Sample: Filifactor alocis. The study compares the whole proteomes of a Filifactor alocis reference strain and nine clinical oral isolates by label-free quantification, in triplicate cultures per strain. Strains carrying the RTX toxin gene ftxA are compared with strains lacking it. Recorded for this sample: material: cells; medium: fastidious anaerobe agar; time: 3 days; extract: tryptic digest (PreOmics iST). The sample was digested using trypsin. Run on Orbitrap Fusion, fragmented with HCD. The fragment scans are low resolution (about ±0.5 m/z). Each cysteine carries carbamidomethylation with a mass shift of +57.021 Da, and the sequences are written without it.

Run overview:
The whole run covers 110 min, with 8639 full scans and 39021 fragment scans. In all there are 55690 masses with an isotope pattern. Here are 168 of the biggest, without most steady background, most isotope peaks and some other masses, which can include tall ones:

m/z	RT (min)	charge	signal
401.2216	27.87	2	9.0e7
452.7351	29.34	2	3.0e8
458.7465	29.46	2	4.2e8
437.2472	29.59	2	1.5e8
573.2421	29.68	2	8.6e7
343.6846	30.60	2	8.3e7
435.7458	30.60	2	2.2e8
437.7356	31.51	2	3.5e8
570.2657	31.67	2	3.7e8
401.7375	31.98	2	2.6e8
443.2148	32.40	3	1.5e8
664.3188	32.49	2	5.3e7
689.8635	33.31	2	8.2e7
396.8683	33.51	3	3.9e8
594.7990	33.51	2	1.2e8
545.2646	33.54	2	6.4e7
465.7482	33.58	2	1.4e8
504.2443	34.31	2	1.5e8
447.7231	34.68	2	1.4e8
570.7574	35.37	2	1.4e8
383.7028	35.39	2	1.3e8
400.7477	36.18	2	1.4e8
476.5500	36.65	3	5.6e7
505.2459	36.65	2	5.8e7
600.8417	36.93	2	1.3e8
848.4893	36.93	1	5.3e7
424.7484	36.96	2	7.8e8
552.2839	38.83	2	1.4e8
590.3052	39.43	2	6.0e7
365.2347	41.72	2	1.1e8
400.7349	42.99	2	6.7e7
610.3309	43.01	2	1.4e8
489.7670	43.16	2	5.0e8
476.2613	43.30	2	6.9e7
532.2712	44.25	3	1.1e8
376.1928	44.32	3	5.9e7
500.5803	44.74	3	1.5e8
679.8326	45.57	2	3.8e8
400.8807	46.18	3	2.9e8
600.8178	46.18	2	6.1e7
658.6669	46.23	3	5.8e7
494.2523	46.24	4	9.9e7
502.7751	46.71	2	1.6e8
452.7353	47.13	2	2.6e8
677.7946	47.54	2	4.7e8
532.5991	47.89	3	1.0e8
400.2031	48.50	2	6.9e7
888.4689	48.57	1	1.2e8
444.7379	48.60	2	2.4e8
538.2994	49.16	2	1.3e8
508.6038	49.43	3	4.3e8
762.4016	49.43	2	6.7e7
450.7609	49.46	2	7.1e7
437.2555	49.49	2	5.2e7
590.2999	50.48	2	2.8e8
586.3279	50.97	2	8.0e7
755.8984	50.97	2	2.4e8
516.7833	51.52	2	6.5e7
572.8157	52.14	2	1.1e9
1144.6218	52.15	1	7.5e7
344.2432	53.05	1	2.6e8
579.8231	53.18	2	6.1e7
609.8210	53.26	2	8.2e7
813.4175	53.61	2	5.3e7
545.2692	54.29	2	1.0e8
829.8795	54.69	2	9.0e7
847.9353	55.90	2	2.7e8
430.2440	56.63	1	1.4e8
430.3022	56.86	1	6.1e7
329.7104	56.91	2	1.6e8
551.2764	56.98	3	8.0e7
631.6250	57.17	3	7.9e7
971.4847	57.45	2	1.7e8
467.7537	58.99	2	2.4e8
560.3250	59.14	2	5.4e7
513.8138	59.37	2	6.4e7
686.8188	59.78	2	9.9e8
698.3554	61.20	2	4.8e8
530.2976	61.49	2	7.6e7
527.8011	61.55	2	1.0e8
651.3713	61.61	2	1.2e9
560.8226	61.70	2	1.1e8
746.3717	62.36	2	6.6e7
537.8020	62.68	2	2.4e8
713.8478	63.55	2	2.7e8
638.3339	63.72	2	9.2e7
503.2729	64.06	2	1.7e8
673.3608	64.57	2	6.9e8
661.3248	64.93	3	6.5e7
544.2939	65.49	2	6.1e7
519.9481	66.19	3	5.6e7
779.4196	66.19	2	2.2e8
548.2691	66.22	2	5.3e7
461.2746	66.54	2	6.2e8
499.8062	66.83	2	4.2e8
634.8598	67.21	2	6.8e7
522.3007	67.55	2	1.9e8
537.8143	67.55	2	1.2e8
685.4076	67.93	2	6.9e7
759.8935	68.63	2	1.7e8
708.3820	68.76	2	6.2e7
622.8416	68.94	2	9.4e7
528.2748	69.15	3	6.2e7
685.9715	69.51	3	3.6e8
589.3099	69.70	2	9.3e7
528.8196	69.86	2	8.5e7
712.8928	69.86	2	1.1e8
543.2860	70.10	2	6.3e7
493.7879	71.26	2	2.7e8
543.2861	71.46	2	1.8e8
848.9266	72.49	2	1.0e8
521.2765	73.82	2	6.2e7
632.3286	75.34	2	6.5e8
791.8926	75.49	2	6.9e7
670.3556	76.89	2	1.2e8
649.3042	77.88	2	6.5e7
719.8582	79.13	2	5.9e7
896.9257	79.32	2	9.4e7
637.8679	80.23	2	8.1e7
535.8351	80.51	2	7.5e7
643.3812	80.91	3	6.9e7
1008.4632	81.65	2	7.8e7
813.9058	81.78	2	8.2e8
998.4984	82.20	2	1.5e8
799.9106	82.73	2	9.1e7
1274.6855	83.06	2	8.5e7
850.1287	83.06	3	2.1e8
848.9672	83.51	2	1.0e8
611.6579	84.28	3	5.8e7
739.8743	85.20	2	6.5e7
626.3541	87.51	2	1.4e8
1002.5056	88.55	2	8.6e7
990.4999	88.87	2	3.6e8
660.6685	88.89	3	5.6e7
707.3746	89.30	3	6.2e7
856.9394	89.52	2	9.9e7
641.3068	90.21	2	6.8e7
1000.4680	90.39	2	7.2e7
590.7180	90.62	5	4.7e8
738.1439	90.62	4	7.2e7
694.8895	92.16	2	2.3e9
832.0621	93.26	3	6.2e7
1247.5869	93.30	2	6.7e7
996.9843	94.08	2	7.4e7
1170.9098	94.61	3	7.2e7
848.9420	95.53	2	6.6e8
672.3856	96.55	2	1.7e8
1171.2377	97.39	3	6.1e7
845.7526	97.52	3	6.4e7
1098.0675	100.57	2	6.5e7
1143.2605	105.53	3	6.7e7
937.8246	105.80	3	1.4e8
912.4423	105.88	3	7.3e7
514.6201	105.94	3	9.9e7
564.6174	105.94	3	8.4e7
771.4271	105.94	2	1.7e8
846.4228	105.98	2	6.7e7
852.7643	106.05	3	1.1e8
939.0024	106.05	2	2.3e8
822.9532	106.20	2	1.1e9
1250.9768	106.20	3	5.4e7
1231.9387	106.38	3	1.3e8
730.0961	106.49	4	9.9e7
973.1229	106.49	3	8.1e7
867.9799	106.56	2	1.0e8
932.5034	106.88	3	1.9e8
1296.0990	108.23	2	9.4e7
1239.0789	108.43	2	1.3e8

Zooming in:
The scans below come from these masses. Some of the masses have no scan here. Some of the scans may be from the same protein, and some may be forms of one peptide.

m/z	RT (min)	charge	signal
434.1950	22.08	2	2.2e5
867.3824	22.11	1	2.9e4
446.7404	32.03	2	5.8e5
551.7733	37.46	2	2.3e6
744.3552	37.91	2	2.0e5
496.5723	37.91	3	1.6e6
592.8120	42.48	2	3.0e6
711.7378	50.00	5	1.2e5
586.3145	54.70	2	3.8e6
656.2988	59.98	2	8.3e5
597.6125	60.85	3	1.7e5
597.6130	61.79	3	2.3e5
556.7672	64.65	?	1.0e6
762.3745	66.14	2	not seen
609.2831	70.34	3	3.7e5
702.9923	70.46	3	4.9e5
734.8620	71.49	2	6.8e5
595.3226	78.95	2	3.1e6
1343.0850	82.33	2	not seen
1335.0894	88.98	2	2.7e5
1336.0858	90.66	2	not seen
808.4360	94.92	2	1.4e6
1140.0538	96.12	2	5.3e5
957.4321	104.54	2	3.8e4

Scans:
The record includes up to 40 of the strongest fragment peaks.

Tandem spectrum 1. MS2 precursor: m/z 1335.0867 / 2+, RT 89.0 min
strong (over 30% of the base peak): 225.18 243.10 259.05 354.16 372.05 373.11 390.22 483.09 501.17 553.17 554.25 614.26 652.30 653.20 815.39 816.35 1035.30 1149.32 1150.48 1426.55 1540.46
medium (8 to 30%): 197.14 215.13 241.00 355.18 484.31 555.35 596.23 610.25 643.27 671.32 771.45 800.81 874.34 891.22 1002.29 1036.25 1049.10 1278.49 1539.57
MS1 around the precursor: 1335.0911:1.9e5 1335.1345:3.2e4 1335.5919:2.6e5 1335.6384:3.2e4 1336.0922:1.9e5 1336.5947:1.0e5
Best match: ELEELGVNDMNFENGYYVYNEK, very high
Source protein: Uncharacterized protein (HMPREF0389_01239, D6GT02)
Ion assignments: 390.22 [y3], 553.17 [y4], 652.30 [y5], 815.39 [y6], 1035.30 [y8], 1278.49 [y10], 1539.57 [y12], 243.10 [b2], 372.05 [b3], 501.17 [b4], 614.26 [b5], 671.32 [b6], 259.05 [y2-NH3], 354.16 [b3-H2O], 483.09 [b4-H2O], 596.23 [b5-H2O], 215.13 [a2], 643.27 [a6], 1149.32 [y19++ or y9], 653.20 [y5 isotope], 1036.25 [y8 isotope]

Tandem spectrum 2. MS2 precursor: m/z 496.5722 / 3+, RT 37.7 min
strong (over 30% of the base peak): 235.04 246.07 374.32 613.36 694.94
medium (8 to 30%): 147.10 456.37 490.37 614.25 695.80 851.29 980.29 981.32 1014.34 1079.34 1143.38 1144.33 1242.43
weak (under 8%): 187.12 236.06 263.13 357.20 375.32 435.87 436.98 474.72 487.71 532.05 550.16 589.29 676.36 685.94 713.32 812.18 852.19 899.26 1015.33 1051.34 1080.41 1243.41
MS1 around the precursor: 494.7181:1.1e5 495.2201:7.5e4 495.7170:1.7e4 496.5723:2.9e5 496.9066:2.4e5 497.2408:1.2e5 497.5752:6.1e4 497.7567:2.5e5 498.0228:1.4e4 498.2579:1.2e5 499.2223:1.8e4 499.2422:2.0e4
Best match: VYYRDDSVDEVK, very high
Source protein: Uncharacterized protein (HMPREF0389_01239, D6GT02)
Ion assignments: 147.10 [y1], 246.07 [y2], 490.37 [y4], 589.29 [y5], 676.36 [y6], 532.05 [y9++], 613.36 [y10++], 694.94 [y11++], 263.13 [b2], 812.18 [b6], 899.26 [b7], 1242.43 [b10], 357.20 [y3-H2O], 685.94 [y11-H2O++], 980.29 [b8-H2O], 235.04 [a2], 981.32 [b8-H2O isotope], 1243.41 [b10 isotope]

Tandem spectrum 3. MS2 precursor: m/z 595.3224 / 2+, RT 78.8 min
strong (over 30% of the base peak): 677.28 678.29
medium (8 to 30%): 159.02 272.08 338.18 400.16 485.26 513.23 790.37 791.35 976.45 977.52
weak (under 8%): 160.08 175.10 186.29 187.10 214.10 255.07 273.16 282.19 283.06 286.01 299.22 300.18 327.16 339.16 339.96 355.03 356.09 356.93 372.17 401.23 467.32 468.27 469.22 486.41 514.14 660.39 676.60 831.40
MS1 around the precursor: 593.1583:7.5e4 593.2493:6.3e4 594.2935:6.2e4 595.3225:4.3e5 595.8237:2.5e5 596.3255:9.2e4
Best match: GGVWIPLEYR, very high
Source protein: Uncharacterized protein (HMPREF0389_01239, D6GT02)
Ion assignments: 175.10 [y1], 338.18 [y2], 467.32 [y3], 677.28 [y5], 790.37 [y6], 976.45 [y7], 214.10 [b3], 400.16 [b4], 513.23 [b5], 660.39 [y5-NH3], 372.17 [a4], 485.26 [a5], 159.02 [W immonium], 401.23 [b4 isotope], 514.14 [b5 isotope], 678.29 [y5 isotope], 791.35 [y6 isotope], 977.52 [y7 isotope]

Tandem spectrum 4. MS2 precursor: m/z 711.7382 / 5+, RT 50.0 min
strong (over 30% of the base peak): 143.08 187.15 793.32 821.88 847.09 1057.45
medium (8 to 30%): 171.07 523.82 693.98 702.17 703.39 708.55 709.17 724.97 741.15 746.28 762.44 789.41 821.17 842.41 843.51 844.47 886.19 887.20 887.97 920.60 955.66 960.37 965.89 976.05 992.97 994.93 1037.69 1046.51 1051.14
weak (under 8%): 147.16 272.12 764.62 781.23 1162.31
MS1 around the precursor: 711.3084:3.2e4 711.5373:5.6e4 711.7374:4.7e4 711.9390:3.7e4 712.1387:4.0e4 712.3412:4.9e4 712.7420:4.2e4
Best match: unassigned

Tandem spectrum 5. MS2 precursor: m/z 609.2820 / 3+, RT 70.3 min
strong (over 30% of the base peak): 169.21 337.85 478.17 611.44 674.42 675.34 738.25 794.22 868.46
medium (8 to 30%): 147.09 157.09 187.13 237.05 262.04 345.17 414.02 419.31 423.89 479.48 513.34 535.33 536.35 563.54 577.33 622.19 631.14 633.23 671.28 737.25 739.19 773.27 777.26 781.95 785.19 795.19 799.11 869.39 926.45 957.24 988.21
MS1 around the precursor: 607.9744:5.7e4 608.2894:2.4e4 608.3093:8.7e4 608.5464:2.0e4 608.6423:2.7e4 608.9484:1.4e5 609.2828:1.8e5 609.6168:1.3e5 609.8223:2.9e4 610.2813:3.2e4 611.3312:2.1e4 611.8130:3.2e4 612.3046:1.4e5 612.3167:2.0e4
Best match: no reliable match

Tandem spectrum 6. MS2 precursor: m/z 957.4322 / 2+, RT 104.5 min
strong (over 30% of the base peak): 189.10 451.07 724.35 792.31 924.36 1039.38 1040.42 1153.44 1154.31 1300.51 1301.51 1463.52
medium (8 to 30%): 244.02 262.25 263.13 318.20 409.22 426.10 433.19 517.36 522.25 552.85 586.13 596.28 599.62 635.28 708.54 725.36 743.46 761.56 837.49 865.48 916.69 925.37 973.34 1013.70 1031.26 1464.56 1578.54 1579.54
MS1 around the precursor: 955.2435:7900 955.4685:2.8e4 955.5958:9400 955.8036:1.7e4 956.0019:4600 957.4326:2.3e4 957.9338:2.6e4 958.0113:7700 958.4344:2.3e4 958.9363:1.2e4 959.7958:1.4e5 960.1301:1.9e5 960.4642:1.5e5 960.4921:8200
Best match: STFDYFNDSLSDIFSR, very high
Source protein: Permease (HMPREF0389_00074, D6GR70)
Ion assignments: 262.25 [y2], 409.22 [y3], 522.25 [y4], 724.35 [y6], 837.49 [y7], 924.36 [y8], 1039.38 [y9], 1153.44 [y10], 1300.51 [y11], 1463.52 [y12], 1578.54 [y13], 189.10 [b2], 451.07 [b4], 761.56 [b6], 244.02 [y2-H2O], 318.20 [b3-H2O], 433.19 [b4-H2O], 596.28 [b5-H2O], 973.34 [b8-NH3], 586.13 [a5], 725.36 [y6 isotope], 925.37 [y8 isotope], 1040.42 [y9 isotope], 1154.31 [y10 isotope], 1301.51 [y11 isotope], 1464.56 [y12 isotope]

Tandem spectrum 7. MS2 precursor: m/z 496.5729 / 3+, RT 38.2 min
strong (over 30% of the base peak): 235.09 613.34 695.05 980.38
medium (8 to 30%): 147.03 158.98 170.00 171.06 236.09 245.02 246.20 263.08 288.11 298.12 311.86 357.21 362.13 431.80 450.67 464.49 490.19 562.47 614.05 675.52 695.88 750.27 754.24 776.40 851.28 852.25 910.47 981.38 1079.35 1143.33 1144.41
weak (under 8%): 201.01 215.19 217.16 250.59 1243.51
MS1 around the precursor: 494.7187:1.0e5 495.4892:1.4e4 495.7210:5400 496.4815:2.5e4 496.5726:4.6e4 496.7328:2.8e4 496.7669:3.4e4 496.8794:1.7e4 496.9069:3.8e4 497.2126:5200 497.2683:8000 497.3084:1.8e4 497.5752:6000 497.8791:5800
Same precursor as scan 2 and at about the same time. The peaks in common include scan 2's b2, y1, y2, y4, y10++ and y11++.
Best match: VYYRDDSVDEVK, very high
Source protein: Uncharacterized protein (HMPREF0389_01239, D6GT02)
Ion assignments: 147.03 [y1], 246.20 [y2], 490.19 [y4], 613.34 [y10++], 695.05 [y11++], 263.08 [b2], 450.67 [b7++], 357.21 [y3-H2O], 245.02 [b2-H2O], 980.38 [b8-H2O], 235.09 [a2], 981.38 [b8-H2O isotope]

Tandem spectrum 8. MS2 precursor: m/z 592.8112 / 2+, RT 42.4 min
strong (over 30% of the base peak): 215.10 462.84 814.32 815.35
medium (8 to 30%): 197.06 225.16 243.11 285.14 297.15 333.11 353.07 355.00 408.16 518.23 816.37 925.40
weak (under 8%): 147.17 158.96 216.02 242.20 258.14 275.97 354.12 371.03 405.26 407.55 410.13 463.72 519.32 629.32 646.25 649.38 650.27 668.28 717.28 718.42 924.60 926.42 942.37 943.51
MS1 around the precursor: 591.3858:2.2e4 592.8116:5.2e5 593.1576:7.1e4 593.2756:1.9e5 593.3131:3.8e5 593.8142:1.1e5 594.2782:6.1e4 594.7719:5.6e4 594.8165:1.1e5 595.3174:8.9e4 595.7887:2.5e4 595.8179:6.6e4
Best match: EIQPAQLEEK, very high
Source protein: Uncharacterized protein (HMPREF0389_01239, D6GT02)
Ion assignments: 147.17 [y1], 275.97 [y2], 405.26 [y3], 518.23 [y4], 646.25 [y5], 717.28 [y6], 814.32 [y7], 408.16 [y7++], 942.37 [y8], 243.11 [b2], 371.03 [b3], 258.14 [y2-H2O], 629.32 [y5-NH3], 925.40 [y8-NH3], 462.84 [y8-H2O++], 225.16 [b2-H2O], 353.07 [b3-H2O], 649.38 [b6-H2O], 650.27 [b6-NH3], 215.10 [a2], 519.32 [y4 isotope], 815.35 [y7 isotope], 926.42 [y8-NH3 isotope], 943.51 [y8 isotope]

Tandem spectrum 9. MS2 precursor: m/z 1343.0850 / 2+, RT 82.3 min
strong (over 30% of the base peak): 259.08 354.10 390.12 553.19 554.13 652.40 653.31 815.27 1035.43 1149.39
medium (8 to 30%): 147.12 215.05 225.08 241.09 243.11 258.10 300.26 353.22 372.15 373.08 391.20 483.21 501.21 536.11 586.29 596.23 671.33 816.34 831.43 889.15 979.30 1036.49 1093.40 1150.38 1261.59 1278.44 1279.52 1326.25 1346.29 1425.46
Against scan 1, the neutral mass is about 16.00 Da heavier. Shared peaks include that scan's b4, b6, y3, y4, y5, y6, y8 and y10.
Best match: ELEELGVNDM(ox)NFENGYYVYNEK, very high
Source protein: Uncharacterized protein (HMPREF0389_01239, D6GT02)
Ion assignments: 147.12 [y1], 390.12 [y3], 553.19 [y4], 652.40 [y5], 815.27 [y6], 1035.43 [y8], 1149.39 [y9], 1278.44 [y10], 1425.46 [y11], 1093.40 [y18++], 243.11 [b2], 372.15 [b3], 501.21 [b4], 671.33 [b6], 258.10 [y2-H2O], 259.08 [y2-NH3], 536.11 [y4-NH3], 1261.59 [y10-NH3], 225.08 [b2-H2O], 354.10 [b3-H2O], 483.21 [b4-H2O], 596.23 [b5-H2O], 653.31 [b6-H2O], 215.05 [a2], 586.29 [a5], 391.20 [y3 isotope], 554.13 [y4 isotope], 816.34 [y6 isotope], 1036.49 [y8 isotope], 1150.38 [y9 isotope], 1279.52 [y10 isotope]

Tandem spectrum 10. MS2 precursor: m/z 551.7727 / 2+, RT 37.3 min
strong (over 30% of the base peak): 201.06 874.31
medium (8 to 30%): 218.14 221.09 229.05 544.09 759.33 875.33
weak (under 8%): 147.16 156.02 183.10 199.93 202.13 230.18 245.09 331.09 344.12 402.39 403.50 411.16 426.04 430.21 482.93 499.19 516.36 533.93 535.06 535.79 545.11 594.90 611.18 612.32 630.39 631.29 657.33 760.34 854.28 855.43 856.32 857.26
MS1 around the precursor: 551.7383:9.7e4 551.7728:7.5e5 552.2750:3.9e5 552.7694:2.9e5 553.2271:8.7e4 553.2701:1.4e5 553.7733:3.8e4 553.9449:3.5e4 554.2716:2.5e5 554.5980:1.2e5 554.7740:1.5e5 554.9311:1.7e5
Best match: DIDENNAIAK, very high
Source protein: Uncharacterized protein (HMPREF0389_01239, D6GT02)
Ion assignments: 147.16 [y1], 218.14 [y2], 331.09 [y3], 402.39 [y4], 516.36 [y5], 630.39 [y6], 759.33 [y7], 874.31 [y8], 229.05 [b2], 344.12 [b3], 499.19 [y5-NH3], 201.06 [a2], 631.29 [y6 isotope], 760.34 [y7 isotope], 875.33 [y8 isotope]

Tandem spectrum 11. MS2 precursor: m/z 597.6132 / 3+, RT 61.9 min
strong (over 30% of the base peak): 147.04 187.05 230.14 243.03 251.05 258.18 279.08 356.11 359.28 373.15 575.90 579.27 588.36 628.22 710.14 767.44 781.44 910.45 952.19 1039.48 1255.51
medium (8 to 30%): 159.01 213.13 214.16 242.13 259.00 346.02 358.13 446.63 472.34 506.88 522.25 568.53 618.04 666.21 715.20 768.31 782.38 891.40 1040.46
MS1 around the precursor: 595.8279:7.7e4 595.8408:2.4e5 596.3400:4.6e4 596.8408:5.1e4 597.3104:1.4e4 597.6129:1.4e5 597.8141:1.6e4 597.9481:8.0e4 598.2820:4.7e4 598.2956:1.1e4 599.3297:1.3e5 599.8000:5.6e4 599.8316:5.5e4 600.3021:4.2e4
Best match: AWDYSEEEDGHIVIK, very high
Source protein: Uncharacterized protein (HMPREF0389_01239, D6GT02)
Ion assignments: 147.04 [y1], 359.28 [y3], 472.34 [y4], 666.21 [y6], 781.44 [y7], 910.45 [y8], 1039.48 [y9], 1255.51 [y11], 628.22 [y11++], 710.14 [y12++], 767.44 [y13++], 258.18 [b2], 373.15 [b3], 242.13 [y2-H2O], 446.63 [y8-H2O++], 230.14 [a2], 159.01 [W immonium], 782.38 [y7 isotope], 1040.46 [y9 isotope]

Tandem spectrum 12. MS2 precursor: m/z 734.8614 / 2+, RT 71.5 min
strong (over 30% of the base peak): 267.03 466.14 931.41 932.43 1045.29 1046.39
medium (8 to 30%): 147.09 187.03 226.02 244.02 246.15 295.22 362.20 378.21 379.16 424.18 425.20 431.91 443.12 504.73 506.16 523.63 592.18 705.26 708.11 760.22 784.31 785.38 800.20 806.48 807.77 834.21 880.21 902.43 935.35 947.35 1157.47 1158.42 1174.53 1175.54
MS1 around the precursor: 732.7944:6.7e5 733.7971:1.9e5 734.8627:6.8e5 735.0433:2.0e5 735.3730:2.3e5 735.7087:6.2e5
Best match: FFENPELNTMVK, very high
Source protein: Permease (HMPREF0389_00074, D6GR70)
Ion assignments: 147.09 [y1], 246.15 [y2], 592.18 [y5], 705.26 [y6], 931.41 [y8], 466.14 [y8++], 1045.29 [y9], 1174.53 [y10], 295.22 [b2], 424.18 [b3], 267.03 [a2], 932.43 [y8 isotope], 1046.39 [y9 isotope], 1175.54 [y10 isotope]

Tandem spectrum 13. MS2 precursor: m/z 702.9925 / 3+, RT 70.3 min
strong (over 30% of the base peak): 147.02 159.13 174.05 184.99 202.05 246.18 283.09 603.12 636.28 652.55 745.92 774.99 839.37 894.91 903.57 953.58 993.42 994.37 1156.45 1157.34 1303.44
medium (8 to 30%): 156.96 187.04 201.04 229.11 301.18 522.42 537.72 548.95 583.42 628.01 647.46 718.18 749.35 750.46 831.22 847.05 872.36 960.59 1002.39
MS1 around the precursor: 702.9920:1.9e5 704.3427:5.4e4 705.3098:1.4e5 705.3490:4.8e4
Best match: NSVEENMFYGYHNIYVK, very high
Source protein: Uncharacterized protein (HMPREF0389_01239, D6GT02)
Ion assignments: 147.02 [y1], 246.18 [y2], 522.42 [y4], 636.28 [y5], 993.42 [y8], 1156.45 [y9], 1303.44 [y10], 652.55 [y10++], 718.18 [y11++], 774.99 [y12++], 839.37 [y13++], 903.57 [y14++], 603.12 [y14+++], 953.58 [y15++], 202.05 [b2], 301.18 [b3], 229.11 [y2-NH3], 184.99 [b2-NH3], 283.09 [b3-H2O], 174.05 [a2], 994.37 [y8 isotope], 1157.34 [y9 isotope]

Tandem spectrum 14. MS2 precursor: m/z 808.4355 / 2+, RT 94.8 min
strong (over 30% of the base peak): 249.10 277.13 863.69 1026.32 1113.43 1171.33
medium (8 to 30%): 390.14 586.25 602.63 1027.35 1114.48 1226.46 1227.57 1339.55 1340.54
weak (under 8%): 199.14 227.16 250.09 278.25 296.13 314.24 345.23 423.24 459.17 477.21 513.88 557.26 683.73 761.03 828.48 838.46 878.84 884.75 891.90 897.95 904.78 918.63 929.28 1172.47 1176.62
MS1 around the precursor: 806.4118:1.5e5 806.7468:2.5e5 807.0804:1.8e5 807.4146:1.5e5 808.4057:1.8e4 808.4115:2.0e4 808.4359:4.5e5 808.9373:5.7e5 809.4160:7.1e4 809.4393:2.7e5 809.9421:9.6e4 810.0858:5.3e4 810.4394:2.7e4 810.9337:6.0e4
Best match: LYLLSPTLEYFEK, very high
Source protein: Uncharacterized protein (HMPREF0389_01239, D6GT02)
Ion assignments: 423.24 [y3], 586.25 [y4], 828.48 [y6], 929.28 [y7], 1026.32 [y8], 513.88 [y8++], 1113.43 [y9], 557.26 [y9++], 1226.46 [y10], 1339.55 [y11], 277.13 [b2], 390.14 [b3], 249.10 [a2], 1027.35 [y8 isotope], 1114.48 [y9 isotope], 1227.57 [y10 isotope]

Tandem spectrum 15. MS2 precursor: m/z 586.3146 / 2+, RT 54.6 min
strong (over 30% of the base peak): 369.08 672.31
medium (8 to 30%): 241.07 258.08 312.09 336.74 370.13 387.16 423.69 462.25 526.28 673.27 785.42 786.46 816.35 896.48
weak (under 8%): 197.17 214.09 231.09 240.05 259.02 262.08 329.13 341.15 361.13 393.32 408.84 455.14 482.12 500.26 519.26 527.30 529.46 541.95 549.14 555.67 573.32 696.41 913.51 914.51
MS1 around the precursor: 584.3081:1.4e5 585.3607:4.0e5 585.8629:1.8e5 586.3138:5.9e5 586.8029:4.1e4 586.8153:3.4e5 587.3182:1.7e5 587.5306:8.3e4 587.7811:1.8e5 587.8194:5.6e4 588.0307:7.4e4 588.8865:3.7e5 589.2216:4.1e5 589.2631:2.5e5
Best match: EEQIPLTVDK, very high
Source protein: Uncharacterized protein (HMPREF0389_01239, D6GT02)
Ion assignments: 262.08 [y2], 361.13 [y3], 462.25 [y4], 672.31 [y6], 336.74 [y6++], 785.42 [y7], 393.32 [y7++], 913.51 [y8], 259.02 [b2], 387.16 [b3], 500.26 [b4], 896.48 [y8-NH3], 241.07 [b2-H2O], 369.08 [b3-H2O], 482.12 [b4-H2O], 231.09 [a2], 673.27 [y6 isotope], 786.46 [y7 isotope], 914.51 [y8 isotope]

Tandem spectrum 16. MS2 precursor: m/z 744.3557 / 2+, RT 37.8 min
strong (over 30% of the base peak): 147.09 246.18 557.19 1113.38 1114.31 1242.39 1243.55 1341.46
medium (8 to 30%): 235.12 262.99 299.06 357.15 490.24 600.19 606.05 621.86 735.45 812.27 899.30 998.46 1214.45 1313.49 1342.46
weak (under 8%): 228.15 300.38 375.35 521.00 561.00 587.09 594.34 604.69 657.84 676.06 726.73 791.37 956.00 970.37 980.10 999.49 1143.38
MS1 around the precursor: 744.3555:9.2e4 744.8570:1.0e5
The same neutral mass as scan 7, at another charge and at about the same time. The peaks in common include that scan's b2, y1, y2 and y4.
Best match: VYYRDDSVDEVK, very high
Source protein: Uncharacterized protein (HMPREF0389_01239, D6GT02)
Ion assignments: 147.09 [y1], 246.18 [y2], 375.35 [y3], 490.24 [y4], 676.06 [y6], 791.37 [y7], 262.99 [b2], 812.27 [b6], 899.30 [b7], 998.46 [b8], 1113.38 [b9], 557.19 [b9++], 1242.39 [b10], 621.86 [b10++], 1341.46 [b11], 228.15 [y2-H2O], 357.15 [y3-H2O], 235.12 [a2], 970.37 [a8], 1214.45 [a10], 1313.49 [a11], 735.45 [p-H2O++], 999.49 [b8 isotope], 1114.31 [b9 isotope], 1243.55 [b10 isotope], 1342.46 [b11 isotope]

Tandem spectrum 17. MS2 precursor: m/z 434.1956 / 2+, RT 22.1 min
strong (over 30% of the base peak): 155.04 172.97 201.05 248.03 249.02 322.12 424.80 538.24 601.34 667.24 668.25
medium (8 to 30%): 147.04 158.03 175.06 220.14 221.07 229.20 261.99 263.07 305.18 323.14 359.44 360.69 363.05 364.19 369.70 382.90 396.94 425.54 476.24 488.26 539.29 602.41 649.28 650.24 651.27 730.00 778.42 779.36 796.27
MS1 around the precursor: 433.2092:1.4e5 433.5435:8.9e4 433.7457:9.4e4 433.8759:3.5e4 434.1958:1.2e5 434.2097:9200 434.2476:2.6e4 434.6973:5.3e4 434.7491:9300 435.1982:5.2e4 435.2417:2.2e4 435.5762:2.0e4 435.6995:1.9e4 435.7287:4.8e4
Best match: AEESEFR, high
Source protein: Uncharacterized protein (HMPREF0389_01239, D6GT02)
Ion assignments: 175.06 [y1], 322.12 [y2], 538.24 [y4], 667.24 [y5], 796.27 [y6], 201.05 [b2], 158.03 [y1-NH3], 649.28 [y5-H2O], 172.97 [a2], 424.80 [p-H2O++], 539.29 [y4 isotope]

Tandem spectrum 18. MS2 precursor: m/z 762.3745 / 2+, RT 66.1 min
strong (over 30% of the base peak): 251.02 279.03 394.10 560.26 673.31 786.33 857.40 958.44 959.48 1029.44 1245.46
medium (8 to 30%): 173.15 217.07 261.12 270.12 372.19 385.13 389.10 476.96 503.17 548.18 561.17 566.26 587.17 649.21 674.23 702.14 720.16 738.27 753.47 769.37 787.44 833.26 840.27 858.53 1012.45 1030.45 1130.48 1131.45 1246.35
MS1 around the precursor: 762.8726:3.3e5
Best match: unidentified

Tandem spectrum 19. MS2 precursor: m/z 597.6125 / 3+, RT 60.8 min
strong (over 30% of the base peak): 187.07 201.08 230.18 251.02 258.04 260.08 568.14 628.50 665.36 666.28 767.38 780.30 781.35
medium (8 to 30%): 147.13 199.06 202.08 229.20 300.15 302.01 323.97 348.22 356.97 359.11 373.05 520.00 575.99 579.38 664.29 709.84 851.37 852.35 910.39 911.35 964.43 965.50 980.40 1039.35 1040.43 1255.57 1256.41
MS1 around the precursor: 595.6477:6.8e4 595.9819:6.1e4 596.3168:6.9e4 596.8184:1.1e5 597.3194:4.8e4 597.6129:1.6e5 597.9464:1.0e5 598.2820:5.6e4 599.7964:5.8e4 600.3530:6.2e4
The same precursor as scan 11. Recurring here: scan 11's y3, y7, y8, y9, y11, y11++, y12++ and y13++.
Best match: AWDYSEEEDGHIVIK, very high
Source protein: Uncharacterized protein (HMPREF0389_01239, D6GT02)
Ion assignments: 147.13 [y1], 260.08 [y2], 359.11 [y3], 781.35 [y7], 910.39 [y8], 1039.35 [y9], 520.00 [y9++], 1255.57 [y11], 628.50 [y11++], 709.84 [y12++], 767.38 [y13++], 258.04 [b2], 373.05 [b3], 187.07 [b3++], 851.37 [y14-H2O++], 230.18 [a2], 1256.41 [y11 isotope]

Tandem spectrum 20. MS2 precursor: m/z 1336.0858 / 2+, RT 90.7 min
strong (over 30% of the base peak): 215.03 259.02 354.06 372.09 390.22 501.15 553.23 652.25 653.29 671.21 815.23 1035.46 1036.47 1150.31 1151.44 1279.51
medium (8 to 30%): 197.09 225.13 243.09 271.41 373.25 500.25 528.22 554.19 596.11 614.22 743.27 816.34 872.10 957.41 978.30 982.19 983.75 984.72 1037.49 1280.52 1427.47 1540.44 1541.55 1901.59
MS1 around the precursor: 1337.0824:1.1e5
Best match: ELEELGVNDMNFEN(deam)GYYVYNEK with an M+1 precursor, high
Source protein: Uncharacterized protein (HMPREF0389_01239, D6GT02)
Ion assignments: 390.22 [y3], 553.23 [y4], 652.25 [y5], 815.23 [y6], 978.30 [y7], 1035.46 [y8], 1150.31 [y9], 1279.51 [y10], 1540.44 [y12], 243.09 [b2], 372.09 [b3], 501.15 [b4], 614.22 [b5], 671.21 [b6], 259.02 [y2-NH3], 225.13 [b2-H2O], 354.06 [b3-H2O], 596.11 [b5-H2O], 653.29 [b6-H2O], 215.03 [a2], 554.19 [y4 isotope], 816.34 [y6 isotope], 1036.47 [y8 isotope], 1151.44 [y9 isotope], 1280.52 [y10 isotope], 1541.55 [y12 isotope]

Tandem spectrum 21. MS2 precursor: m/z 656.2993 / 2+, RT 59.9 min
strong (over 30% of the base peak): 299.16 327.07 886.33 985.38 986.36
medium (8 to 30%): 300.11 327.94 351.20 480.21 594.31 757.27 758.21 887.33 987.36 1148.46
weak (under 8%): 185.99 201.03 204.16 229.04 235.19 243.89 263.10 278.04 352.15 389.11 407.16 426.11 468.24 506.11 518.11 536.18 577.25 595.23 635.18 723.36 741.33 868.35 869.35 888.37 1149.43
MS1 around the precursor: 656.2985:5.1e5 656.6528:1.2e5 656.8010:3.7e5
Best match: YYVEYNEFGK, very high
Source protein: Uncharacterized protein (HMPREF0389_01239, D6GT02)
Ion assignments: 204.16 [y2], 351.20 [y3], 480.21 [y4], 594.31 [y5], 757.27 [y6], 886.33 [y7], 985.38 [y8], 1148.46 [y9], 327.07 [b2], 426.11 [b3], 185.99 [y2-H2O], 577.25 [y5-NH3], 868.35 [y7-H2O], 299.16 [a2], 352.15 [y3 isotope], 595.23 [y5 isotope], 758.21 [y6 isotope], 887.33 [y7 isotope], 1149.43 [y9 isotope]

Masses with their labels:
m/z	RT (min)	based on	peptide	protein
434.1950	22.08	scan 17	AEESEFR	Uncharacterized protein (D6GT02)
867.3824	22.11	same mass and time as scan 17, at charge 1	AEESEFR	Uncharacterized protein (D6GT02)
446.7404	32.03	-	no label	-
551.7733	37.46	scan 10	DIDENNAIAK	Uncharacterized protein (D6GT02)
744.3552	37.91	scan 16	VYYRDDSVDEVK	Uncharacterized protein (D6GT02)
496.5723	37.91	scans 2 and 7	VYYRDDSVDEVK	Uncharacterized protein (D6GT02)
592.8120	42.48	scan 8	EIQPAQLEEK	Uncharacterized protein (D6GT02)
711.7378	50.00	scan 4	no label	-
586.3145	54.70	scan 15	EEQIPLTVDK	Uncharacterized protein (D6GT02)
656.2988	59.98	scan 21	YYVEYNEFGK	Uncharacterized protein (D6GT02)
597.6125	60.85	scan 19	AWDYSEEEDGHIVIK	Uncharacterized protein (D6GT02)
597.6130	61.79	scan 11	AWDYSEEEDGHIVIK	Uncharacterized protein (D6GT02)
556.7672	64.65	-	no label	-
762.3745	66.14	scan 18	no label	-
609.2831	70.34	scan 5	no label	-
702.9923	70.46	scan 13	NSVEENMFYGYHNIYVK	Uncharacterized protein (D6GT02)
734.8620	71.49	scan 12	FFENPELNTMVK	Permease (D6GR70)
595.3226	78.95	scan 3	GGVWIPLEYR	Uncharacterized protein (D6GT02)
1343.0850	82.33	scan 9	ELEELGVNDM(ox)NFENGYYVYNEK	Uncharacterized protein (D6GT02)
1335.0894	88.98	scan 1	ELEELGVNDMNFENGYYVYNEK	Uncharacterized protein (D6GT02)
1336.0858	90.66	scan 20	ELEELGVNDMNFEN(deam)GYYVYNEK with an M+1 precursor	Uncharacterized protein (D6GT02)
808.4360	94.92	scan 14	LYLLSPTLEYFEK	Uncharacterized protein (D6GT02)
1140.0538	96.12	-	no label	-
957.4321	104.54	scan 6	STFDYFNDSLSDIFSR	Permease (D6GR70)

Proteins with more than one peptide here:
- Scans 1, 2, 3, 7, 8, 9, 10, 11, 13, 14, 15, 16, 17, 19, 20 and 21: 11 peptides of Uncharacterized protein (HMPREF0389_01239, D6GT02). These scans cover residues 36-45, 63-99, 107-126, 155-186 and 190-226 of its 239 residues.
- Scans 6 and 12: 2 peptides of Permease (HMPREF0389_00074, D6GR70). These scans cover residues 126-137 and 146-161 of its 365 residues.